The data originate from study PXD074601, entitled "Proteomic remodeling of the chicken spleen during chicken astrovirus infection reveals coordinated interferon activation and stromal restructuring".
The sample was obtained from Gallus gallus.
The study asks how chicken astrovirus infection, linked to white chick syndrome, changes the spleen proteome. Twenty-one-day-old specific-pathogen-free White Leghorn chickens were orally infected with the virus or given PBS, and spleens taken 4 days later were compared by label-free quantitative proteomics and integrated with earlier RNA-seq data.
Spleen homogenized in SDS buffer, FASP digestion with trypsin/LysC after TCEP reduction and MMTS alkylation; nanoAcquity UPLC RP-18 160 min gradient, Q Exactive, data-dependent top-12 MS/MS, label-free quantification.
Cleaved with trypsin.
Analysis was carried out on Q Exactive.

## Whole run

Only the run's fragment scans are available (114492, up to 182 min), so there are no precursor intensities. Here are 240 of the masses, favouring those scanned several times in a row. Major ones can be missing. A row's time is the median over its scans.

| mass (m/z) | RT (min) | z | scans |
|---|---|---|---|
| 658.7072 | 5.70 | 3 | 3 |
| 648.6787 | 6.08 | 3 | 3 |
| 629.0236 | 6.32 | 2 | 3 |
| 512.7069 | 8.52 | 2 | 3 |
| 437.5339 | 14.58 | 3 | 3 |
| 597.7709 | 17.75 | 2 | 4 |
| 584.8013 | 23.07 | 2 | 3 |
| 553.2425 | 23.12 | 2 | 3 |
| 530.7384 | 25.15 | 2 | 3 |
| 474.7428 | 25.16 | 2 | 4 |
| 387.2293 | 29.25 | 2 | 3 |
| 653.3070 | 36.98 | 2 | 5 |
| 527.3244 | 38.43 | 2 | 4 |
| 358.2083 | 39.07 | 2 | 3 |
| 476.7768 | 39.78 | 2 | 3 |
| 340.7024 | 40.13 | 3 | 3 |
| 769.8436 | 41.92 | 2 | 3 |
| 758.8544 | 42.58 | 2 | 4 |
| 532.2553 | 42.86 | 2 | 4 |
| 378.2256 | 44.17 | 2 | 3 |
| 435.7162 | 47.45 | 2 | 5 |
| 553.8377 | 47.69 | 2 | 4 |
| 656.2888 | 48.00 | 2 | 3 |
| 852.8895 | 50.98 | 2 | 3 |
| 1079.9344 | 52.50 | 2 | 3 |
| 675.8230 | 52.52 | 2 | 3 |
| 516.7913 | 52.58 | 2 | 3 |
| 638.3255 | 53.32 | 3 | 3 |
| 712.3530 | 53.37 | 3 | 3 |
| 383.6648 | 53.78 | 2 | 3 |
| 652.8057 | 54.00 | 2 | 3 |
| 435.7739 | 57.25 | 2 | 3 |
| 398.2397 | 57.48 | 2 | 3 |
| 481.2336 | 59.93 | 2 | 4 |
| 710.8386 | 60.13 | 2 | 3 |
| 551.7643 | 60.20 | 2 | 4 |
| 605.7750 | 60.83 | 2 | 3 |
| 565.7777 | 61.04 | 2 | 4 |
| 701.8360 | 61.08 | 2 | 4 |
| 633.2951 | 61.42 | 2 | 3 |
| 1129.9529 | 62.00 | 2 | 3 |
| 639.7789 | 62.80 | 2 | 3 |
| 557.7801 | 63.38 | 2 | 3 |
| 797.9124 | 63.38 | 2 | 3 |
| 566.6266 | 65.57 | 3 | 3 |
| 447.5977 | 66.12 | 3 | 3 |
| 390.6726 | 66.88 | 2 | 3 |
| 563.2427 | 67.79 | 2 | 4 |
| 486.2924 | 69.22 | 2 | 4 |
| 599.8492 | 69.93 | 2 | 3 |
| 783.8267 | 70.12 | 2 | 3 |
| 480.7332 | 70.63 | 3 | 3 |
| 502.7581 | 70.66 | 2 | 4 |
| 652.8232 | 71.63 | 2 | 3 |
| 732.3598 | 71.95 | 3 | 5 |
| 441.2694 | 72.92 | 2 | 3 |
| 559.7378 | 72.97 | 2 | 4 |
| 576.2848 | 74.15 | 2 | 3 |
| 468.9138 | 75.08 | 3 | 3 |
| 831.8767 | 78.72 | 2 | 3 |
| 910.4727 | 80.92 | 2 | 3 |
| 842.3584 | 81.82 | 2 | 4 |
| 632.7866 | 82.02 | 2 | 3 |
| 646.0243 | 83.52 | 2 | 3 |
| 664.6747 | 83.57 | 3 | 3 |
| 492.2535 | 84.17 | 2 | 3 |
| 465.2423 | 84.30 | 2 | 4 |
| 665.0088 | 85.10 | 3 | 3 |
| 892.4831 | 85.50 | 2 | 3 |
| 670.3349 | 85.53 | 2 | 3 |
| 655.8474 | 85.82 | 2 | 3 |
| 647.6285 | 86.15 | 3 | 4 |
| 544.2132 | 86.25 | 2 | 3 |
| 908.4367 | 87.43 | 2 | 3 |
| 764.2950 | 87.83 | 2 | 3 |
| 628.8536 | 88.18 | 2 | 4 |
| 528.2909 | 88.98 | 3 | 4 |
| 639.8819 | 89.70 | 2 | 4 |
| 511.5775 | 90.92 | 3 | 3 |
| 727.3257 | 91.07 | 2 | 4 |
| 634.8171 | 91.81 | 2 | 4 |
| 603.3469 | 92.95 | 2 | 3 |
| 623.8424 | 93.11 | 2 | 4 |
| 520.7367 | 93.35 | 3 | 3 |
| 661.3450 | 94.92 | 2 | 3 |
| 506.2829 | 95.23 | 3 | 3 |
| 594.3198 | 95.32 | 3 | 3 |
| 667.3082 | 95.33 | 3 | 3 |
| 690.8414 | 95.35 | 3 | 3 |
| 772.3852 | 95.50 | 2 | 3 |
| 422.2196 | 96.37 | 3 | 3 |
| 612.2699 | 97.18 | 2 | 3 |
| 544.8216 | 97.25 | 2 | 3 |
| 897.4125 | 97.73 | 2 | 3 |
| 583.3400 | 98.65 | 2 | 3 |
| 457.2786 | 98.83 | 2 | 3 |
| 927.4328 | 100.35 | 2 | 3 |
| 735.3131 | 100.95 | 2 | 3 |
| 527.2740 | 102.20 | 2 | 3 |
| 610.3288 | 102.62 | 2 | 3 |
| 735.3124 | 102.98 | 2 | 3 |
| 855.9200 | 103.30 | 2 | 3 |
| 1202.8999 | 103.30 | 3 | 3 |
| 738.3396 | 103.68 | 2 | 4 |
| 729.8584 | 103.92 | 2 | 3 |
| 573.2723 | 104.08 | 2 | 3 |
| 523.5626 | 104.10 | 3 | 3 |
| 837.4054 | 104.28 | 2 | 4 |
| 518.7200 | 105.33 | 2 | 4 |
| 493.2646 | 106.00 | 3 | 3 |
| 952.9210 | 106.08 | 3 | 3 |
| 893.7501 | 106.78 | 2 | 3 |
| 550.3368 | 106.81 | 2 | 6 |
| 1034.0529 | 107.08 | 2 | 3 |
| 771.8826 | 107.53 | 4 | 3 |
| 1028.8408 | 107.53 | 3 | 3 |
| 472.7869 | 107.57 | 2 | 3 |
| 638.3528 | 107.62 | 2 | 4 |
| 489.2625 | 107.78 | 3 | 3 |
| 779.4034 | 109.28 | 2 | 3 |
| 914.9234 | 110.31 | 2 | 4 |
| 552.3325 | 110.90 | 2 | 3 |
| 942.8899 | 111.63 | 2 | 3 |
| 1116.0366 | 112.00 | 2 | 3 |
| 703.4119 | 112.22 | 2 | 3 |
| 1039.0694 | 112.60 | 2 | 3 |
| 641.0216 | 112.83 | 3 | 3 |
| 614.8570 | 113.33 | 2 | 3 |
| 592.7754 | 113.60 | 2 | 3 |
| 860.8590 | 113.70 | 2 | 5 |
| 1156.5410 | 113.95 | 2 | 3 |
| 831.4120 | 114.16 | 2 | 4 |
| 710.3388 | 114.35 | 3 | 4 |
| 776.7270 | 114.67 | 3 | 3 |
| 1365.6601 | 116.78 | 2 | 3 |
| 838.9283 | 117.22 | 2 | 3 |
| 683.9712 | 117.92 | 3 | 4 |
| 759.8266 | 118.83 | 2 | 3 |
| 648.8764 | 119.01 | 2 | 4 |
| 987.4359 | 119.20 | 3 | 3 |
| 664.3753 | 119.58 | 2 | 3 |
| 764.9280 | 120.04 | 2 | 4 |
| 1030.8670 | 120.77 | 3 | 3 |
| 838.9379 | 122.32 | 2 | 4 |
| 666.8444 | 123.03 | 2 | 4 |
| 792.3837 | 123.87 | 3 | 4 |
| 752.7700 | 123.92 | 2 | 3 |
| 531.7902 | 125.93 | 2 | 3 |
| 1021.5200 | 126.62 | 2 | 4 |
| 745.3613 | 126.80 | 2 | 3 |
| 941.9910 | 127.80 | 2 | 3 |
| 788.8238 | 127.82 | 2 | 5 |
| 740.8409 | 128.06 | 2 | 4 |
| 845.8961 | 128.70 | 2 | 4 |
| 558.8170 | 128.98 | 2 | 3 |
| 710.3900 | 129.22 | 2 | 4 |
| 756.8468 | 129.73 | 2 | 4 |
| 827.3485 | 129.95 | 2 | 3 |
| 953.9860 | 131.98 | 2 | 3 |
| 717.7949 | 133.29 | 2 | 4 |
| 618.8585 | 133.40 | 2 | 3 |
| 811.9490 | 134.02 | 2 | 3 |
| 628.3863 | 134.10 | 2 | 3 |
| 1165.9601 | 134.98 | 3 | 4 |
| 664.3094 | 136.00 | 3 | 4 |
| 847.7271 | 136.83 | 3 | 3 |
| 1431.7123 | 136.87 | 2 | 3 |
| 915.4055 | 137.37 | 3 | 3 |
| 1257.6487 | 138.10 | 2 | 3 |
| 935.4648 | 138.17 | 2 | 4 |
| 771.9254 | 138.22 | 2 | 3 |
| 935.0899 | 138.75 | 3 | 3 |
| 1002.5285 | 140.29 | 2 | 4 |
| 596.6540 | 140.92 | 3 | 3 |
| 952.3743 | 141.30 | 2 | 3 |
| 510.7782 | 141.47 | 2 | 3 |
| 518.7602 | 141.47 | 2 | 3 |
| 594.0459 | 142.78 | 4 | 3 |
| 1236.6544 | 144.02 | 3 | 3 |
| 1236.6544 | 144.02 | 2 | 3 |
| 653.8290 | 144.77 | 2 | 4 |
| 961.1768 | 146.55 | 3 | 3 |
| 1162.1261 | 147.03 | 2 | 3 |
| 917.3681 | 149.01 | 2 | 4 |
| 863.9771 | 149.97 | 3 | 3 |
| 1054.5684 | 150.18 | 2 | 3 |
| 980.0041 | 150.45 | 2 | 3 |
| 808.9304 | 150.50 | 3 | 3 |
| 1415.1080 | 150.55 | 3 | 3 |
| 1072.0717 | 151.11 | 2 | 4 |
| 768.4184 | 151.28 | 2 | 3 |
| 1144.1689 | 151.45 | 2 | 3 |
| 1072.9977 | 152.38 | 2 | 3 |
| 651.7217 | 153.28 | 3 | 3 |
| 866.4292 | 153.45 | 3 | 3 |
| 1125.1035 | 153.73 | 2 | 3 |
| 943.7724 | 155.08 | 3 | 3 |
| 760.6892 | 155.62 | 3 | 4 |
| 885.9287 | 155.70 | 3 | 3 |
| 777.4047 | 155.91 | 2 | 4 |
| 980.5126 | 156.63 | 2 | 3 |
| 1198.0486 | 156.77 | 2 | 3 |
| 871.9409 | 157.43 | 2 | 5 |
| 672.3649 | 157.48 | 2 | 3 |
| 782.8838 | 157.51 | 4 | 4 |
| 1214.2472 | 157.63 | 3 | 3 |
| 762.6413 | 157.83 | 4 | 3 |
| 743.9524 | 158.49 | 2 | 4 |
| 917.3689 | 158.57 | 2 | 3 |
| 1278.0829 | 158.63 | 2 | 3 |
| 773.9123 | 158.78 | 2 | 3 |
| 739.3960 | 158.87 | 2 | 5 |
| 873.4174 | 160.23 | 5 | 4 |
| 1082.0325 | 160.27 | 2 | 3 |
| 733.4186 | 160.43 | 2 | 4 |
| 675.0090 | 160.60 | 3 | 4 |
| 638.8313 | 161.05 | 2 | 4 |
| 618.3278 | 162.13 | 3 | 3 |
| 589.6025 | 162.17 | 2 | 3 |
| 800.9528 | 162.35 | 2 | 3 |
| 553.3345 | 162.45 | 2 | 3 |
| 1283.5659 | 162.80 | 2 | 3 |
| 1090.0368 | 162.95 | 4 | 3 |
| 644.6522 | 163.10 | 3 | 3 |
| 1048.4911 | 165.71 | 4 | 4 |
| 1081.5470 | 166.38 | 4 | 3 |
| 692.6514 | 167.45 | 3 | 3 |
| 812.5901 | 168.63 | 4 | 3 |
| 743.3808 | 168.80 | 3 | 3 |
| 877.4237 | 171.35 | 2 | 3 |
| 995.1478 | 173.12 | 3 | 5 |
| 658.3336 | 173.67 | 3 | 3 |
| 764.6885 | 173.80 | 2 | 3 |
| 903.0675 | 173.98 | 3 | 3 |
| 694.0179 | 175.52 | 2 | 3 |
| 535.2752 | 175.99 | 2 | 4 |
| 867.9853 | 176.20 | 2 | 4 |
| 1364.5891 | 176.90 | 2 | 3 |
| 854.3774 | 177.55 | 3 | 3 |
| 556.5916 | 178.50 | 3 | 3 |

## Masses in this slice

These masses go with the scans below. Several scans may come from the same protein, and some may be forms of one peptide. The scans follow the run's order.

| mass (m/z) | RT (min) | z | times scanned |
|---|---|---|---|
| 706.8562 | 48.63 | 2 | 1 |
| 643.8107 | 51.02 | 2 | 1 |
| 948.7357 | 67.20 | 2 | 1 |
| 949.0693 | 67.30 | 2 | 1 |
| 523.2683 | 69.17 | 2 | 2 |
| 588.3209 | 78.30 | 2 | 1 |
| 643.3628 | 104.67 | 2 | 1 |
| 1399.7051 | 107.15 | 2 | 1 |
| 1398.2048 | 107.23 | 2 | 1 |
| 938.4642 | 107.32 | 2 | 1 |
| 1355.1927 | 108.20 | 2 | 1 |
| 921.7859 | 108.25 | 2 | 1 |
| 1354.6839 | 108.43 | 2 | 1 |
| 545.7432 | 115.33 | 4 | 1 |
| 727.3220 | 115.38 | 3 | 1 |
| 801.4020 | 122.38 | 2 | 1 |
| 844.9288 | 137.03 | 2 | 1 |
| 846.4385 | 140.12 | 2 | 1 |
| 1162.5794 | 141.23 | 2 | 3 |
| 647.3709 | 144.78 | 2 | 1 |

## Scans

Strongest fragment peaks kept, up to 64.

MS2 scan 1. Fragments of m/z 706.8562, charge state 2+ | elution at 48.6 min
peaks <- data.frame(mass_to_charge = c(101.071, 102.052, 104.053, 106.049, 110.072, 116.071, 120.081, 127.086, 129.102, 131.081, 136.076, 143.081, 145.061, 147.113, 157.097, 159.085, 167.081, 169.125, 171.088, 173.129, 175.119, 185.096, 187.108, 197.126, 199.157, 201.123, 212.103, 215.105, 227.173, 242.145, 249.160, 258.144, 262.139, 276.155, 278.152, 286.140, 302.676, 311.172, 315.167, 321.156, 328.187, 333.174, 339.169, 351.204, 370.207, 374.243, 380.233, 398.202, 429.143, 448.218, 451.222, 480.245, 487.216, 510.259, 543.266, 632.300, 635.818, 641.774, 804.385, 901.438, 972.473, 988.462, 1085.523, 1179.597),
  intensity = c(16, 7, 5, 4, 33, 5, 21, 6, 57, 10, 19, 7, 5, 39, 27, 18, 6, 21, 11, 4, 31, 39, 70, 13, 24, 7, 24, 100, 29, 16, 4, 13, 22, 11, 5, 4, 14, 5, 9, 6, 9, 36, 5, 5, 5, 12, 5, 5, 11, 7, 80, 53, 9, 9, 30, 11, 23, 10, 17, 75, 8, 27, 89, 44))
Match: DVLPSPTAQQNDK (99%)
From: Rho GTPase-activating protein 24 (ARHGAP25, A0A1D5PK72)
Peak assignments: {"215.105": "b2", "1085.523": "y10", "451.222": "y8(2+)", "901.438": "y8", "187.108": "a2", "129.102": "y1-H2O", "147.113": "y1", "543.266": "y10(2+)", "988.462": "y9", "262.139": "y2", "804.385": "y7", "101.071": "Q immonium", "632.300": "y5", "328.187": "b3", "487.216": "y4-NH3", "398.202": "int(PTAQ)", "286.140": "int(SPT)"}

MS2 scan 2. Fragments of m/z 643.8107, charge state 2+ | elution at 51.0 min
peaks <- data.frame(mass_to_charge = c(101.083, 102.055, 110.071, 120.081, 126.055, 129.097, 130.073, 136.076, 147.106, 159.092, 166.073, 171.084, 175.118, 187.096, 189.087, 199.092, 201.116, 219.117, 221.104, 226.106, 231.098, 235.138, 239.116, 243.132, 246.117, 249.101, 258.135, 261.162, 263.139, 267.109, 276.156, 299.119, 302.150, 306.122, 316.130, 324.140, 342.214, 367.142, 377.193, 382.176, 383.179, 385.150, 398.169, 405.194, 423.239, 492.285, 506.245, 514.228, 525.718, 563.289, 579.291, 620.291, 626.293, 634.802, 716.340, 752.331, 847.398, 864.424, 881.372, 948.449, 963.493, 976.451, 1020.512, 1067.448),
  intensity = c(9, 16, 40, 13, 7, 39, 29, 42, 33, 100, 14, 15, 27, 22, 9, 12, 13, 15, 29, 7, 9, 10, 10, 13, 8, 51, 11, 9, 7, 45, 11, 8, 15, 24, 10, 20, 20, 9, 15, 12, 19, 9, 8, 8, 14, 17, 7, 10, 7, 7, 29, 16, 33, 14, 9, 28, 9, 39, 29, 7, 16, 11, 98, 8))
Match: EHGVNEEGIFR (99%)
From: Rho GTPase-activating protein 24 (ARHGAP25, A0A1D5PK72)
Peak assignments: {"1020.512": "y9", "249.101": "b2-H2O", "267.109": "b2", "110.071": "H immonium", "864.424": "y7", "579.291": "y10(2+)", "175.118": "y1", "306.122": "b3-H2O", "102.055": "a1", "963.493": "y8", "634.802": "prec-H2O(2+)", "120.081": "F immonium", "239.116": "a2", "847.398": "y7-NH3", "405.194": "b4-H2O", "398.169": "b7(2+)"}

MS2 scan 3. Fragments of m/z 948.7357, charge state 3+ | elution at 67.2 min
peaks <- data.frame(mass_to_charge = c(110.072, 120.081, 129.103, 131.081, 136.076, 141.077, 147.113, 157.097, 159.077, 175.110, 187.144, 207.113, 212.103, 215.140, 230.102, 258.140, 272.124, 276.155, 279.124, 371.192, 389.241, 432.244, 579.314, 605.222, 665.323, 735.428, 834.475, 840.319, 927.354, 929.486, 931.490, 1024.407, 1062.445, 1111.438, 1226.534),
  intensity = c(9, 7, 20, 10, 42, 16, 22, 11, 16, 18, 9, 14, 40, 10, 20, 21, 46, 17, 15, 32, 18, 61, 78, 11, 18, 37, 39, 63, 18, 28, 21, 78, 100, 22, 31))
Match: ASAYDNVPTSHLESSSSSPSPASSC(mmts)SDK (90%)
From: Rho GTPase-activating protein 24 (ARHGAP25, A0A1D5PK72)
Peak assignments: {"1062.445": "y21(2+)", "1024.407": "y10", "840.319": "y8", "272.124": "int(SSP)", "136.076": "Y immonium", "212.103": "b3-H2O", "1111.438": "y11", "147.113": "y1", "129.103": "y1-H2O", "927.354": "y9", "665.323": "int(PTSHLE)", "159.077": "b2", "605.222": "b6-NH3", "131.081": "a2", "110.072": "H immonium"}

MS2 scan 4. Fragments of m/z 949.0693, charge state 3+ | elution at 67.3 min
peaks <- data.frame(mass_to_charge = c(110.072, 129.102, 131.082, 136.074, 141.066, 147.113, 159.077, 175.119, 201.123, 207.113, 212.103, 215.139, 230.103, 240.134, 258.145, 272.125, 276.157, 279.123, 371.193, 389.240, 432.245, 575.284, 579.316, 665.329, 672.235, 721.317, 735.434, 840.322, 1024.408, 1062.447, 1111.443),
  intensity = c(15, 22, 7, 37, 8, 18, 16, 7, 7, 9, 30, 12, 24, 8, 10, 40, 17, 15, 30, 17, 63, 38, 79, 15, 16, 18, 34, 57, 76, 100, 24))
Match: ASAYDNVPTSHLESSSSSPSPASSC(mmts)SDK via the M+1 peak (90%)
From: Rho GTPase-activating protein 24 (ARHGAP25, A0A1D5PK72)
Peak assignments: {"1062.447": "y21(2+)", "1024.408": "y10", "840.322": "y8", "272.125": "int(SSP)", "136.074": "Y immonium", "212.103": "b3-H2O", "1111.443": "y11", "129.102": "y1-H2O", "147.113": "y1", "721.317": "b7", "672.235": "y6", "159.077": "b2", "110.072": "H immonium", "665.329": "int(PTSHLE)", "141.066": "b2-H2O", "131.082": "a2"}

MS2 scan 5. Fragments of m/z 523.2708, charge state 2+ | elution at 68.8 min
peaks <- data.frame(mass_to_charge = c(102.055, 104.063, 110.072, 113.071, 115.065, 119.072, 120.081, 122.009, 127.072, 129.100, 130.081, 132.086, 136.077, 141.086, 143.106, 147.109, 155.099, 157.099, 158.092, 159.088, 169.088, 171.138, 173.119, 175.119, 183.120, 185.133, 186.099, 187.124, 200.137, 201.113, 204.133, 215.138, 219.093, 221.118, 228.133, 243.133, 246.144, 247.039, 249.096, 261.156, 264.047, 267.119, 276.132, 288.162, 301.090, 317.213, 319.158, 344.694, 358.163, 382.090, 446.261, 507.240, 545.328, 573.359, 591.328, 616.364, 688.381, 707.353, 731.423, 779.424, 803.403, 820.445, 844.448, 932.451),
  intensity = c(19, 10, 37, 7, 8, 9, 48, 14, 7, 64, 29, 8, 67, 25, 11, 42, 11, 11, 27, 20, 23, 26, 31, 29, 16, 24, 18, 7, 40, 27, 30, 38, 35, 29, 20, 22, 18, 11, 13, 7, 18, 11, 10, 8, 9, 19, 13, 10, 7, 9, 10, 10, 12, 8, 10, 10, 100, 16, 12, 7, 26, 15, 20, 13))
Match: IEDPATIMR (99%)
From: Rho GTPase-activating protein 24 (ARHGAP25, A0A1D5PK72)
Peak assignments: {"688.381": "y6", "215.138": "a2", "175.119": "y1", "158.092": "y1-NH3", "803.403": "y7", "243.133": "b2", "102.055": "E immonium", "932.451": "y8", "344.694": "y6(2+)", "591.328": "y5", "358.163": "b3"}

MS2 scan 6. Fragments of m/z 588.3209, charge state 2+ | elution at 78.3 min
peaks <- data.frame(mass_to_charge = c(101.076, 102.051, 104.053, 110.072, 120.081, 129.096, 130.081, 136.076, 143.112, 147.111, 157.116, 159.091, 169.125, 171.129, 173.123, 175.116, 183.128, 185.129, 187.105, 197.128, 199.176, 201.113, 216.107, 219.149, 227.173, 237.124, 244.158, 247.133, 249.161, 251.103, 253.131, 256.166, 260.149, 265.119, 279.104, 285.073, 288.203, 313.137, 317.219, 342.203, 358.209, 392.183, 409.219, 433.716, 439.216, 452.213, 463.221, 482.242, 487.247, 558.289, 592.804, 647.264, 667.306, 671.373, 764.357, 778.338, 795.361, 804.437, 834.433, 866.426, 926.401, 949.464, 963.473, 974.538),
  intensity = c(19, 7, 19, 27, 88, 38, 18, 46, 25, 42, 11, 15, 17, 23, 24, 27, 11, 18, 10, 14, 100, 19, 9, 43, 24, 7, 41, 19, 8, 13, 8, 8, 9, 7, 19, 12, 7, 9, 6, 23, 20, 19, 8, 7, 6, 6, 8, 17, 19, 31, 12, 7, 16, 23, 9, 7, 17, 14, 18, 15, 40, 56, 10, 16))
Match: LLDYLAENPK (99%)
From: B-cell lymphoma/leukemia 10 (BCL10, R4GI14)
Peak assignments: {"949.464": "y8", "136.076": "Y immonium", "147.111": "y1", "558.289": "y5", "227.173": "b2", "342.203": "b3", "671.373": "y6", "358.209": "y3", "487.247": "y4", "392.183": "int(LDY)", "834.433": "y7", "463.221": "int(DYLA)"}
Apparently also in the isolation window: FVMQEEFSR, charge 2, m/z 586.77; its peaks: y3 409.219, y5 667.306, y6 795.361, y7 926.401

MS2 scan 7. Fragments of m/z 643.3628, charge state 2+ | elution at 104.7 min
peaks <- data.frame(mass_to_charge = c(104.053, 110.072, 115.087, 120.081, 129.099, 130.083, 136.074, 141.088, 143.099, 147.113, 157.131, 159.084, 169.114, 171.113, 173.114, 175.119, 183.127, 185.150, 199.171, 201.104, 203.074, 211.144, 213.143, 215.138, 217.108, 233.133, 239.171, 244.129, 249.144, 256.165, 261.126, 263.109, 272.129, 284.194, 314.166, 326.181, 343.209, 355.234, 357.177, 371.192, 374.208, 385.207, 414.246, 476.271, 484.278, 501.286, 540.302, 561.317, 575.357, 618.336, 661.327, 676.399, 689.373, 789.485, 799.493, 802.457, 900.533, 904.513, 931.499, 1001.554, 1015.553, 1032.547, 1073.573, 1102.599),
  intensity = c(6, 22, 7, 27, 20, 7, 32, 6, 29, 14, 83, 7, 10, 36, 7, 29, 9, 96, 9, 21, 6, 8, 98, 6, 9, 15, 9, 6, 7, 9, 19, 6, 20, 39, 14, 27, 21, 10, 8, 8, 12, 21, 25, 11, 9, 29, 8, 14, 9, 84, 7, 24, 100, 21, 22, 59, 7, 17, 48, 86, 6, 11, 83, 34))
Match: VLAAELAGFAPAR (90%)
From: Sec1 family domain containing 2 (SCFD2, A0A1D5NZ00)
Peak assignments: {"689.373": "y7", "618.336": "y6", "1073.573": "y11", "802.457": "y8", "931.499": "y9", "284.194": "b3", "175.119": "y1", "326.181": "y3-NH3", "120.081": "F immonium", "414.246": "y4", "385.207": "int(LAAE)", "343.209": "y3", "561.317": "y5", "355.234": "b4", "484.278": "b5", "256.165": "int(LAA)", "371.192": "int(ELAG)"}

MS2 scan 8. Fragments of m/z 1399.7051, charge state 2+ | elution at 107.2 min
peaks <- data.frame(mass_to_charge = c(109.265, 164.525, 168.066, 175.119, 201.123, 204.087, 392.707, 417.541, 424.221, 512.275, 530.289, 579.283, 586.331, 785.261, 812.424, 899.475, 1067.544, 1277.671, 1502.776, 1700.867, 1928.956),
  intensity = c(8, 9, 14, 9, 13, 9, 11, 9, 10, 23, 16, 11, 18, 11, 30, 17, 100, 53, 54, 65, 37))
Match: SLETVYSSPMPTPQPLPASPEPTAAAR via the M+3 peak (90%)
From: Leupaxin (LPXN, A0A3Q3AMV2)
Peak assignments: {"1067.544": "y11", "1700.867": "y17", "1502.776": "y15", "1277.671": "y13", "1928.956": "y19", "812.424": "y8", "512.275": "b5-H2O", "586.331": "y6", "899.475": "y9", "530.289": "b5", "201.123": "b2", "424.221": "int(PTPQ)", "175.119": "y1"}

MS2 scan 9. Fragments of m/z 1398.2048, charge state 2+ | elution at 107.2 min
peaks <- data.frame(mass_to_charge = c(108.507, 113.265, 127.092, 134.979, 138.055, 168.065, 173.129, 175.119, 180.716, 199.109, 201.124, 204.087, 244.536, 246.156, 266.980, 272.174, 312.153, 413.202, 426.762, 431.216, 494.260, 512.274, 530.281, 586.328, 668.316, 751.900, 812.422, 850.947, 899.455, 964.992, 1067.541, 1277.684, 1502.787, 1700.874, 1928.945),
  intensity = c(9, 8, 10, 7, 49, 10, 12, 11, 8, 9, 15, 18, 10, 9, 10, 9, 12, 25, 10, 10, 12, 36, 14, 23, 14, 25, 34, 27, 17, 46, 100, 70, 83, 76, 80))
Match: SLETVYSSPMPTPQPLPASPEPTAAAR (99%)
From: Leupaxin (LPXN, A0A3Q3AMV2)
Peak assignments: {"1067.541": "y11", "1502.787": "y15", "1700.874": "y17", "1277.684": "y13", "964.992": "y19(2+)", "512.274": "b5-H2O", "812.422": "y8", "850.947": "y17(2+)", "413.202": "b4-H2O", "751.900": "y15(2+)", "586.328": "y6", "899.455": "y9", "201.124": "b2", "530.281": "b5", "173.129": "a2", "312.153": "b3-H2O", "175.119": "y1", "431.216": "b4", "199.109": "int(PT)", "246.156": "y2"}

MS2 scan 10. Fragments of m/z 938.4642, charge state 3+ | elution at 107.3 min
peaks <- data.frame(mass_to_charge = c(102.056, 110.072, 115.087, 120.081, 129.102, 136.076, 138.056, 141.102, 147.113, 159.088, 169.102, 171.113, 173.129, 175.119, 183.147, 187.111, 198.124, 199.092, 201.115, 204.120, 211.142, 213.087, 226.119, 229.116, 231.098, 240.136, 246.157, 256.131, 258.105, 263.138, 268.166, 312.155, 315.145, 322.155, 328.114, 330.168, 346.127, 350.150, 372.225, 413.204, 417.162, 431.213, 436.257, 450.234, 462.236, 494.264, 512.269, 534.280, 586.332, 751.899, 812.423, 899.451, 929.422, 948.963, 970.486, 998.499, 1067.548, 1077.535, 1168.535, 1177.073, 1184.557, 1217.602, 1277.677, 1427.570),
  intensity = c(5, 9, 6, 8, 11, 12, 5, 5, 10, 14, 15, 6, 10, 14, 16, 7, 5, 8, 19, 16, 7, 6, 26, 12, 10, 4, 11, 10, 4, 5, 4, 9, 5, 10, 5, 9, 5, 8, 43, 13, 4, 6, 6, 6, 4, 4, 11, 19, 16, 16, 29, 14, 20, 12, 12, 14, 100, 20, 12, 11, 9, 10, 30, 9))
Match: SLETVYSSPM(ox)PTPQPLPASPEPTAAAR via the M+2 peak (50%); else SLETVYSSPMP(ox)TPQPLPASPEPTAAAR via the M+2 peak (20%); else SLETVYSSP(ox)MPTPQPLPASPEPTAAAR via the M+2 peak (20%)
The doubt is over which residue is modified.
From: Leupaxin (LPXN, A0A3Q3AMV2)
Peak assignments (top candidate): {"1067.548": "y11", "1277.677": "y13", "812.423": "y8", "226.119": "int(PQ)", "534.280": "y11(2+)", "586.332": "y6", "751.899": "y15(2+)", "899.451": "y9", "175.119": "y1", "413.204": "b4-H2O", "136.076": "Y immonium", "970.486": "y10", "512.269": "b5-H2O", "246.157": "y2", "231.098": "int(ET)", "173.129": "a2", "256.131": "int(PAS)", "330.168": "b3", "312.155": "b3-H2O", "211.142": "int(PL)", "213.087": "int(ET-H2O)", "431.213": "b4", "450.234": "y9(2+)", "436.257": "int(PQPL)", "102.056": "E immonium", "263.138": "int(VY)", "198.124": "int(PQ-CO)"}

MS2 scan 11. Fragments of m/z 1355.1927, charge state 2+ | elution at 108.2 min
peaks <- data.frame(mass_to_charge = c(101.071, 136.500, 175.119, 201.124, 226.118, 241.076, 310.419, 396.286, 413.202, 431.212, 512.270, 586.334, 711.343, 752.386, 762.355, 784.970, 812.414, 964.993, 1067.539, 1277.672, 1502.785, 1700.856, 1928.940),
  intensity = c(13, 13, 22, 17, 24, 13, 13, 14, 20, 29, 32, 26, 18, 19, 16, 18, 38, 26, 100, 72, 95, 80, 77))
Match: SLETVYSPMPTPQPLPASPEPTAAAR via the M+1 peak (90%)
From: a variant or close relative of Leupaxin (LPXN, A0A3Q3AMV2)
Peak assignments: {"1067.539": "y11", "1502.785": "y15", "1700.856": "y17", "1277.672": "y13", "812.414": "y8", "512.270": "b5-H2O", "431.212": "b4", "586.334": "y6", "964.993": "y19(2+)", "226.118": "int(PQ)", "175.119": "y1", "413.202": "b4-H2O", "201.124": "b2", "762.355": "b7-H2O", "101.071": "Q immonium"}

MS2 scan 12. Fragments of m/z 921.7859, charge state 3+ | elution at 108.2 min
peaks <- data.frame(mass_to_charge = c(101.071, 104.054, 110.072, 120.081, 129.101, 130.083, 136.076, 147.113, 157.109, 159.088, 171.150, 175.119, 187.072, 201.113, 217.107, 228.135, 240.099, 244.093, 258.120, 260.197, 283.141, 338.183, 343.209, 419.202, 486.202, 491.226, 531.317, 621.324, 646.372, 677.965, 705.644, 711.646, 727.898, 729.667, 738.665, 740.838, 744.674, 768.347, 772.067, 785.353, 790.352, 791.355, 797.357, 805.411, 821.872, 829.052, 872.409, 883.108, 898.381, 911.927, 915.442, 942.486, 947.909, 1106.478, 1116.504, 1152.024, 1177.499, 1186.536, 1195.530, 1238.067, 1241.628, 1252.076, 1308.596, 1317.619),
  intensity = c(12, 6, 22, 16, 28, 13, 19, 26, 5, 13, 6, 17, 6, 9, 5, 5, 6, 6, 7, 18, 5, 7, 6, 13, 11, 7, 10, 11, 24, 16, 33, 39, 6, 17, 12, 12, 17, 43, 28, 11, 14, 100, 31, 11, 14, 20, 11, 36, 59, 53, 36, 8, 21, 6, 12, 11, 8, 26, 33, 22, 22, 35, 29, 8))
Match: DAFDAGERPSFDRDTDVHTVASLLK via the M+1 peak (90%)
From: Rho GTPase-activating protein 24 (ARHGAP25, A0A1D5PK72)
Peak assignments: {"898.381": "b16(2+)", "915.442": "prec-H2O(3+)", "883.108": "y24(3+)", "1252.076": "b23(2+)", "1195.530": "b22(2+)", "1308.596": "b24(2+)", "129.101": "y1-H2O", "1186.536": "b22-H2O(2+)", "147.113": "y1", "110.072": "H immonium", "947.909": "b17(2+)", "260.197": "y2", "120.081": "F immonium", "790.352": "b14(2+)", "419.202": "int(FDR)", "1116.504": "b20(2+)", "1152.024": "b21(2+)", "942.486": "y17-NH3(2+)", "338.183": "int(VHT)", "727.898": "y13(2+)", "244.093": "int(DAG)", "187.072": "b2"}

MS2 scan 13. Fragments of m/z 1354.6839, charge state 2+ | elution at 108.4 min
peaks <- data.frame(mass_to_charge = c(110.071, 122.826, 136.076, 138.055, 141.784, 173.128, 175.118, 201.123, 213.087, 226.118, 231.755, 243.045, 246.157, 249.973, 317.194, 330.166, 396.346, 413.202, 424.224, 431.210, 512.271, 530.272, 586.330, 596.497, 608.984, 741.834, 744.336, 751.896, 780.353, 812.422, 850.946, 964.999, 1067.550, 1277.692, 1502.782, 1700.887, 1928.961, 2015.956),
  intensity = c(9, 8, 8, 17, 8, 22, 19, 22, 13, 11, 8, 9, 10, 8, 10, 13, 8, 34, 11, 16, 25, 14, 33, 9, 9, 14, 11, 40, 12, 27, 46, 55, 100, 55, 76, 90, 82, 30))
Match: SLETVYSPMPTPQPLPASPEPTAAAR (99%)
From: a variant or close relative of Leupaxin (LPXN, A0A3Q3AMV2)
Peak assignments: {"1067.550": "y11", "1700.887": "y17", "1928.961": "y19", "1502.782": "y15", "1277.692": "y13", "964.999": "y19(2+)", "850.946": "y17(2+)", "751.896": "y15(2+)", "413.202": "b4-H2O", "586.330": "y6", "812.422": "y8", "512.271": "b5-H2O", "201.123": "b2", "173.128": "a2", "175.118": "y1", "431.210": "b4", "530.272": "b5", "330.166": "b3", "226.118": "int(PQ)", "246.157": "y2", "317.194": "y3", "136.076": "Y immonium"}

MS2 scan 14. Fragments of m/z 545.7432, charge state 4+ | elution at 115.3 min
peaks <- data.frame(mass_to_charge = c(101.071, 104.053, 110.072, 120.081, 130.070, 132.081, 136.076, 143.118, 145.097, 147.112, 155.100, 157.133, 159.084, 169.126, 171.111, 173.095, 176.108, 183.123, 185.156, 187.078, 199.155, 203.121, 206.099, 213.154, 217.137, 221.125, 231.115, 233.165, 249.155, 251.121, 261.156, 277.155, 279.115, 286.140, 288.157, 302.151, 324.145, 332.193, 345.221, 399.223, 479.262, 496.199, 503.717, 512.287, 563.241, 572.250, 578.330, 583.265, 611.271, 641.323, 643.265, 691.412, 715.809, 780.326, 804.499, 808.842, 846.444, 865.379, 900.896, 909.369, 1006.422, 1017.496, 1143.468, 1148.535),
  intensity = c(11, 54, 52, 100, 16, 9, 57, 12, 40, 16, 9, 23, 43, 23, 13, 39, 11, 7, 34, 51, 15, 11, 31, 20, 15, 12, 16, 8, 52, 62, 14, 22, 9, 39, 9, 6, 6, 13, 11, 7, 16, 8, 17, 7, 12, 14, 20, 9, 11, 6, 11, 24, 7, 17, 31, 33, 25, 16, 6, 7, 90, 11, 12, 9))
Match: MFTALGETWHPEHFTC(mmts)AR (99%)
From: Leupaxin (LPXN, A0A3Q3AMV2)
Peak assignments: {"120.081": "F immonium", "1006.422": "y8", "251.121": "a2", "104.053": "M immonium", "110.072": "H immonium", "808.842": "y13(2+)", "780.326": "y6", "503.717": "y8(2+)", "865.379": "y14(2+)", "572.250": "y9(2+)", "1143.468": "y9", "563.241": "y9-H2O(2+)", "643.265": "y5", "279.115": "b2", "496.199": "y4", "909.369": "y7", "715.809": "y11(2+)", "900.896": "y15(2+)"}
Apparently also in the isolation window: DAVLLVFANK, charge 2, m/z 545.32; its peaks: y1 147.112, y2 261.156, b3 286.140, y3 332.193, b4 399.223, y4 479.262, y5 578.330, y6 691.412, y7 804.499

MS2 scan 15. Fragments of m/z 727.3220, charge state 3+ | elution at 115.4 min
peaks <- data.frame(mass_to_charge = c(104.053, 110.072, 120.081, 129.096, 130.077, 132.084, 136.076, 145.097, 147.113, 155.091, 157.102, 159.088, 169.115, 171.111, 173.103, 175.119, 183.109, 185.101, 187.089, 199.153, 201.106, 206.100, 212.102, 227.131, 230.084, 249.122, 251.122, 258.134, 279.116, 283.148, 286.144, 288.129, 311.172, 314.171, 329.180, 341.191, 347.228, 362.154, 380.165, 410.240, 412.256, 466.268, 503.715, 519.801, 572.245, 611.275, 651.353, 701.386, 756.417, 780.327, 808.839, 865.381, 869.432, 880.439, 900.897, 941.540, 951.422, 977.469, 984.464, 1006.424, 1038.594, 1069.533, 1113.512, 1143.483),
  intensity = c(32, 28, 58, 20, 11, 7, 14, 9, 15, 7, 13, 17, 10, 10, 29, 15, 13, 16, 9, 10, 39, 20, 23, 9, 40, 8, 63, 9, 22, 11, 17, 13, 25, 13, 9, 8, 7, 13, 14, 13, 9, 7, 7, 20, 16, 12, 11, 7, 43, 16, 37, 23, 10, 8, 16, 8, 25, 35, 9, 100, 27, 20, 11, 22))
Same neutral mass as scan 14, at another charge and at about the same time. The peaks in common include scan 14's y6, y8, y8(2+), y9, y9(2+), y13(2+), y14(2+) and y15(2+).
Match: MFTALGETWHPEHFTC(mmts)AR (90%)
From: Leupaxin (LPXN, A0A3Q3AMV2)
Peak assignments: {"1006.424": "y8", "251.122": "a2", "120.081": "F immonium", "808.839": "y13(2+)", "104.053": "M immonium", "110.072": "H immonium", "951.422": "y16(2+)", "865.381": "y14(2+)", "279.116": "b2", "1143.483": "y9", "572.245": "y9(2+)", "900.897": "y15(2+)", "780.327": "y6", "175.119": "y1", "380.165": "b3", "362.154": "b3-H2O", "171.111": "int(LG)", "249.122": "int(FT)", "503.715": "y8(2+)"}
Apparently also in the isolation window: EALLGAVTVTADPNAPNVVVTK, charge 3, m/z 727.07; its peaks: y1 147.113, b3 314.171, y3 347.228, y9 941.540, y10 1038.594

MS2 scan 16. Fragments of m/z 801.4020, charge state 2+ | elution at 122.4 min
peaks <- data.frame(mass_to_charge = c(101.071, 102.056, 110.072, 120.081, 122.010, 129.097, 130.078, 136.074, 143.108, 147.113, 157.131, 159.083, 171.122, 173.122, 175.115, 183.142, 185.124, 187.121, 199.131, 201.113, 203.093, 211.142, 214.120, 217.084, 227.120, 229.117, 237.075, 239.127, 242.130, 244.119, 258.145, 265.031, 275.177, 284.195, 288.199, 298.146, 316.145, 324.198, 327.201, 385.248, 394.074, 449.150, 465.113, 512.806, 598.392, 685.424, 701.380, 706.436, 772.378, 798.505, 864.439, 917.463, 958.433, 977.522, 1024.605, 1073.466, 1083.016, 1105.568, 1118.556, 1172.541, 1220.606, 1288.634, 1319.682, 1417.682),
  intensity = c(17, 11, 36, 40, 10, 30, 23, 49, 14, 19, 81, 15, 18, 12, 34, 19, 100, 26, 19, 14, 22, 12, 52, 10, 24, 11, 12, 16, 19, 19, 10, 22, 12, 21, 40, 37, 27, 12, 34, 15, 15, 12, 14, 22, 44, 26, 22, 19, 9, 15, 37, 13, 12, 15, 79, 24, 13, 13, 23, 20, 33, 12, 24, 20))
Match: AIC(mmts)DEPELSPLLQK (99%)
From: Sec1 family domain containing 2 (SCFD2, A0A1D5NZ00)
Peak assignments: {"157.131": "a2", "1024.605": "y9", "598.392": "y5", "685.424": "y6", "512.806": "y9(2+)", "1417.682": "y12", "147.113": "y1", "101.071": "Q immonium", "798.505": "y7", "394.074": "int(C(mmts)DE)", "449.150": "b4", "102.056": "E immonium", "258.145": "y2-NH3"}
Apparently also in the isolation window: LAVVDQLYGMQPIR, charge 2, m/z 801.94; its peaks: b3 284.195, y6 701.380, y7 864.439, y8 977.522, y10 1220.606, y11 1319.682

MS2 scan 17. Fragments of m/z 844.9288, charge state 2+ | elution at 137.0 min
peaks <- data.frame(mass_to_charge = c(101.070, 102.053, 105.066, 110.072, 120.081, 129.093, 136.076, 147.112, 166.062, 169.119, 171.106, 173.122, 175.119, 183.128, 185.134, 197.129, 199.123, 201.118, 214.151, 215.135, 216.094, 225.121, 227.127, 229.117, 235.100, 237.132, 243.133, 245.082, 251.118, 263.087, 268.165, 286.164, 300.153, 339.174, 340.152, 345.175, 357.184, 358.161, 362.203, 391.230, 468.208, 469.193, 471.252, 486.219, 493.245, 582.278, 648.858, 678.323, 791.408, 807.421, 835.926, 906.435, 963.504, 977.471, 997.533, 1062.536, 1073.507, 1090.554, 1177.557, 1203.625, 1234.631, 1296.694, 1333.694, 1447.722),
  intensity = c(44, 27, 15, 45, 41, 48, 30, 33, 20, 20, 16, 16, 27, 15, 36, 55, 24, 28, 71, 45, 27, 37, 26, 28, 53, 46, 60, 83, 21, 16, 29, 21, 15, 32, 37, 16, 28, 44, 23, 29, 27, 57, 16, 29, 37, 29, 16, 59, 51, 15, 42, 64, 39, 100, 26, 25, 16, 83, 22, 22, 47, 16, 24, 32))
Match: QLDELLADLGQMQSK (99%)
From: Leupaxin (LPXN, A0A3Q3AMV2)
Peak assignments: {"977.471": "y9", "1090.554": "y10", "906.435": "y8", "243.133": "int(EL)", "678.323": "y6", "469.193": "b4-NH3", "791.408": "y7", "358.161": "int(LDE)", "101.070": "a1", "835.926": "prec-H2O(2+)", "340.152": "b3-NH3", "493.245": "y4", "225.121": "b2-NH3", "147.112": "y1", "1447.722": "y13", "486.219": "b4", "582.278": "b5-NH3", "229.117": "int(LD)", "102.053": "E immonium", "468.208": "b4-H2O", "362.203": "y3", "345.175": "y3-NH3", "300.153": "int(LAD)"}

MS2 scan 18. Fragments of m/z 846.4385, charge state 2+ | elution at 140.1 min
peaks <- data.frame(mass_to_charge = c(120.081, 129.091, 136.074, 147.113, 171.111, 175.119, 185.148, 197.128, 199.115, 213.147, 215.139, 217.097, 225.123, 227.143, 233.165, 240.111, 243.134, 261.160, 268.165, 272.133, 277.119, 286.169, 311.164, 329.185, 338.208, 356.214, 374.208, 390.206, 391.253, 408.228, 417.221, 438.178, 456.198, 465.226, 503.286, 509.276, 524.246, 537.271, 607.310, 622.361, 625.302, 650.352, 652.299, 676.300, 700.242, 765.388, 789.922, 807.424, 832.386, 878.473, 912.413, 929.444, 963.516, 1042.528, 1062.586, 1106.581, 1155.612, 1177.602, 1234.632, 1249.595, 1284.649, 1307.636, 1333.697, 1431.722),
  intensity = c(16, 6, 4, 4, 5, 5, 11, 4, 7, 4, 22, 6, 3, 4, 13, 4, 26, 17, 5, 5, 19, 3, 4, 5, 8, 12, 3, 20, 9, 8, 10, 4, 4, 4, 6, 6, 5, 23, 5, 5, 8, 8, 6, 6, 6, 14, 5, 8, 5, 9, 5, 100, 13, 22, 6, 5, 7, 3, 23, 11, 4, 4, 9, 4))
Match: FIFEIIPGVSGDQNR (99%)
From: Rho GTPase-activating protein 24 (ARHGAP25, A0A1D5PK72)
Peak assignments: {"929.444": "y9", "537.271": "b4", "1042.528": "y10", "277.119": "int(FE)", "261.160": "b2", "120.081": "F immonium", "233.165": "a2", "417.221": "y3", "408.228": "b3", "650.352": "b5", "1155.612": "y11", "509.276": "a4", "676.300": "y6", "503.286": "int(IFEI)", "912.413": "y9-NH3", "175.119": "y1", "832.386": "y8", "622.361": "a5", "268.165": "int(IPG)", "272.133": "y2-NH3", "1284.649": "y12", "465.226": "y9(2+)", "1431.722": "y13"}
Apparently also in the isolation window: EILVGDVGVTVTDPFK, charge 2, m/z 844.96; its peaks: y1 147.113, b2 243.134, y5 607.310, y7 807.424, y9 963.516, y10 1062.586, y11 1177.602, y12 1234.632, y13 1333.697

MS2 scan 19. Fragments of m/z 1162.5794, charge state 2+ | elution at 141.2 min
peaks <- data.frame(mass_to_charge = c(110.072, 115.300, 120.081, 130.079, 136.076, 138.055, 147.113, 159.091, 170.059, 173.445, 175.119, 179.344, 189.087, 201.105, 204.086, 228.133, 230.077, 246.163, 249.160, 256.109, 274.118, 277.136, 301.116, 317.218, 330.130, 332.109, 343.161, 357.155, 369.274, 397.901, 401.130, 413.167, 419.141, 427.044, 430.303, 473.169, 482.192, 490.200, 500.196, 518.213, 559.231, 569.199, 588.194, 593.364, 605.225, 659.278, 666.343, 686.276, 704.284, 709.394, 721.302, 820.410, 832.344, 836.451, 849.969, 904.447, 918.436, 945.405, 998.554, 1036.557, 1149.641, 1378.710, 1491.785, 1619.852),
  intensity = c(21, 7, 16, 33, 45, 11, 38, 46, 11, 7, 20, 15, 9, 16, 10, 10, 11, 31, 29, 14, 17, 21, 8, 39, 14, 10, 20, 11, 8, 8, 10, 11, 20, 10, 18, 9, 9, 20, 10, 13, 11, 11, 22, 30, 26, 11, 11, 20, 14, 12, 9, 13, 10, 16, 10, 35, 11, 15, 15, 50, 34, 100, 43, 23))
Match: no reliable match

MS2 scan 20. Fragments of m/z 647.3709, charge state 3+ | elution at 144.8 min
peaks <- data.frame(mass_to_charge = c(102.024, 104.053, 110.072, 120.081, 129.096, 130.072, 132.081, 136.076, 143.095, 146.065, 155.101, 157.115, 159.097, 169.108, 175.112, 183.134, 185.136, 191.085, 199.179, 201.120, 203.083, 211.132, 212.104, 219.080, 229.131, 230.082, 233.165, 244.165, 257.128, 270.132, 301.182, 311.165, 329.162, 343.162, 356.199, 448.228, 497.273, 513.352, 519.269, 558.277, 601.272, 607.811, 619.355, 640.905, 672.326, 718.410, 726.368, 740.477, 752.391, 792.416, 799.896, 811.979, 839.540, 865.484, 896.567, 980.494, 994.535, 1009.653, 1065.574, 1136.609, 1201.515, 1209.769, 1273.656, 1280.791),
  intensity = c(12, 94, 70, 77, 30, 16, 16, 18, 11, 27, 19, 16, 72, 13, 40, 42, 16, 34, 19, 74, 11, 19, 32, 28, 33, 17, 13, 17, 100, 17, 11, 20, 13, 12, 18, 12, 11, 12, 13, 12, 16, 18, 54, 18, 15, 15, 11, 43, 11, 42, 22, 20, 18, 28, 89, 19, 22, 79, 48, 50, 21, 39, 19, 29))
Match: MSVDNLATVIGVNLIRPK (99%)
From: Rho GTPase-activating protein 24 (ARHGAP25, A0A1D5PK72)
Peak assignments: {"104.053": "M immonium", "896.567": "y8", "1009.653": "y9", "740.477": "y6", "1209.769": "y11", "191.085": "a2", "1280.791": "y12", "219.080": "b2", "811.979": "y15(2+)", "640.905": "y12(2+)", "839.540": "y7", "244.165": "y2", "343.162": "int(DNL)", "513.352": "y4"}

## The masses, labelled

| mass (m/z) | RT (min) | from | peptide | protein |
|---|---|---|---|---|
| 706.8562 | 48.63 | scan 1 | DVLPSPTAQQNDK | ARHGAP25 |
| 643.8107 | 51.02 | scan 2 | EHGVNEEGIFR | ARHGAP25 |
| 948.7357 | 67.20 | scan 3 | ASAYDNVPTSHLESSSSSPSPASSC(mmts)SDK | ARHGAP25 |
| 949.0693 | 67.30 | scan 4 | ASAYDNVPTSHLESSSSSPSPASSC(mmts)SDK via the M+1 peak | ARHGAP25 |
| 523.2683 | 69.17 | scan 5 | IEDPATIMR | ARHGAP25 |
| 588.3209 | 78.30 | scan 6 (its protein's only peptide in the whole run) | LLDYLAENPK | BCL10 (rests on one peptide) |
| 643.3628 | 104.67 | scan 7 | VLAAELAGFAPAR | SCFD2 |
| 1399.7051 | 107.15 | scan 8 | SLETVYSSPMPTPQPLPASPEPTAAAR via the M+3 peak | LPXN |
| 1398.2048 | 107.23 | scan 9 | SLETVYSSPMPTPQPLPASPEPTAAAR | LPXN |
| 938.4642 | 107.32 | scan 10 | SLETVYSSPM(ox)PTPQPLPASPEPTAAAR via the M+2 peak (site uncertain) | LPXN |
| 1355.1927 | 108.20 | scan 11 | SLETVYSPMPTPQPLPASPEPTAAAR via the M+1 peak | a variant or close relative of LPXN |
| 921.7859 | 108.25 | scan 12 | DAFDAGERPSFDRDTDVHTVASLLK via the M+1 peak | ARHGAP25 |
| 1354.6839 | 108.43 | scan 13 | SLETVYSPMPTPQPLPASPEPTAAAR | a variant or close relative of LPXN |
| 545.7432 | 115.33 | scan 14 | MFTALGETWHPEHFTC(mmts)AR | LPXN |
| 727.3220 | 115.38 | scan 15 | MFTALGETWHPEHFTC(mmts)AR | LPXN |
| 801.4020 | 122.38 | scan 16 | AIC(mmts)DEPELSPLLQK | SCFD2 |
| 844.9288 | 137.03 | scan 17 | QLDELLADLGQMQSK | LPXN |
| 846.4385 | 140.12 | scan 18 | FIFEIIPGVSGDQNR | ARHGAP25 |
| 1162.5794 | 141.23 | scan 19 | unknown | - |
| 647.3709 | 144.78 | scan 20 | MSVDNLATVIGVNLIRPK | ARHGAP25 |

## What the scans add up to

- Scans 1, 2, 3, 4, 5, 12, 18 and 20: 7 peptides of Rho GTPase-activating protein 24 (ARHGAP25, A0A1D5PK72). These scans cover residues 108-122, 189-199, 212-236, 307-333, 358-370 and 508-535 of its 664 residues.
- Scans 7 and 16: 2 peptides of Sec1 family domain containing 2 (SCFD2, A0A1D5NZ00). These scans cover residues 213-225 and 473-486 of its 652 residues.
- Scans 8, 9, 10, 11, 13, 14, 15 and 17: 4 peptides of Leupaxin (LPXN, A0A3Q3AMV2) or of its close relatives.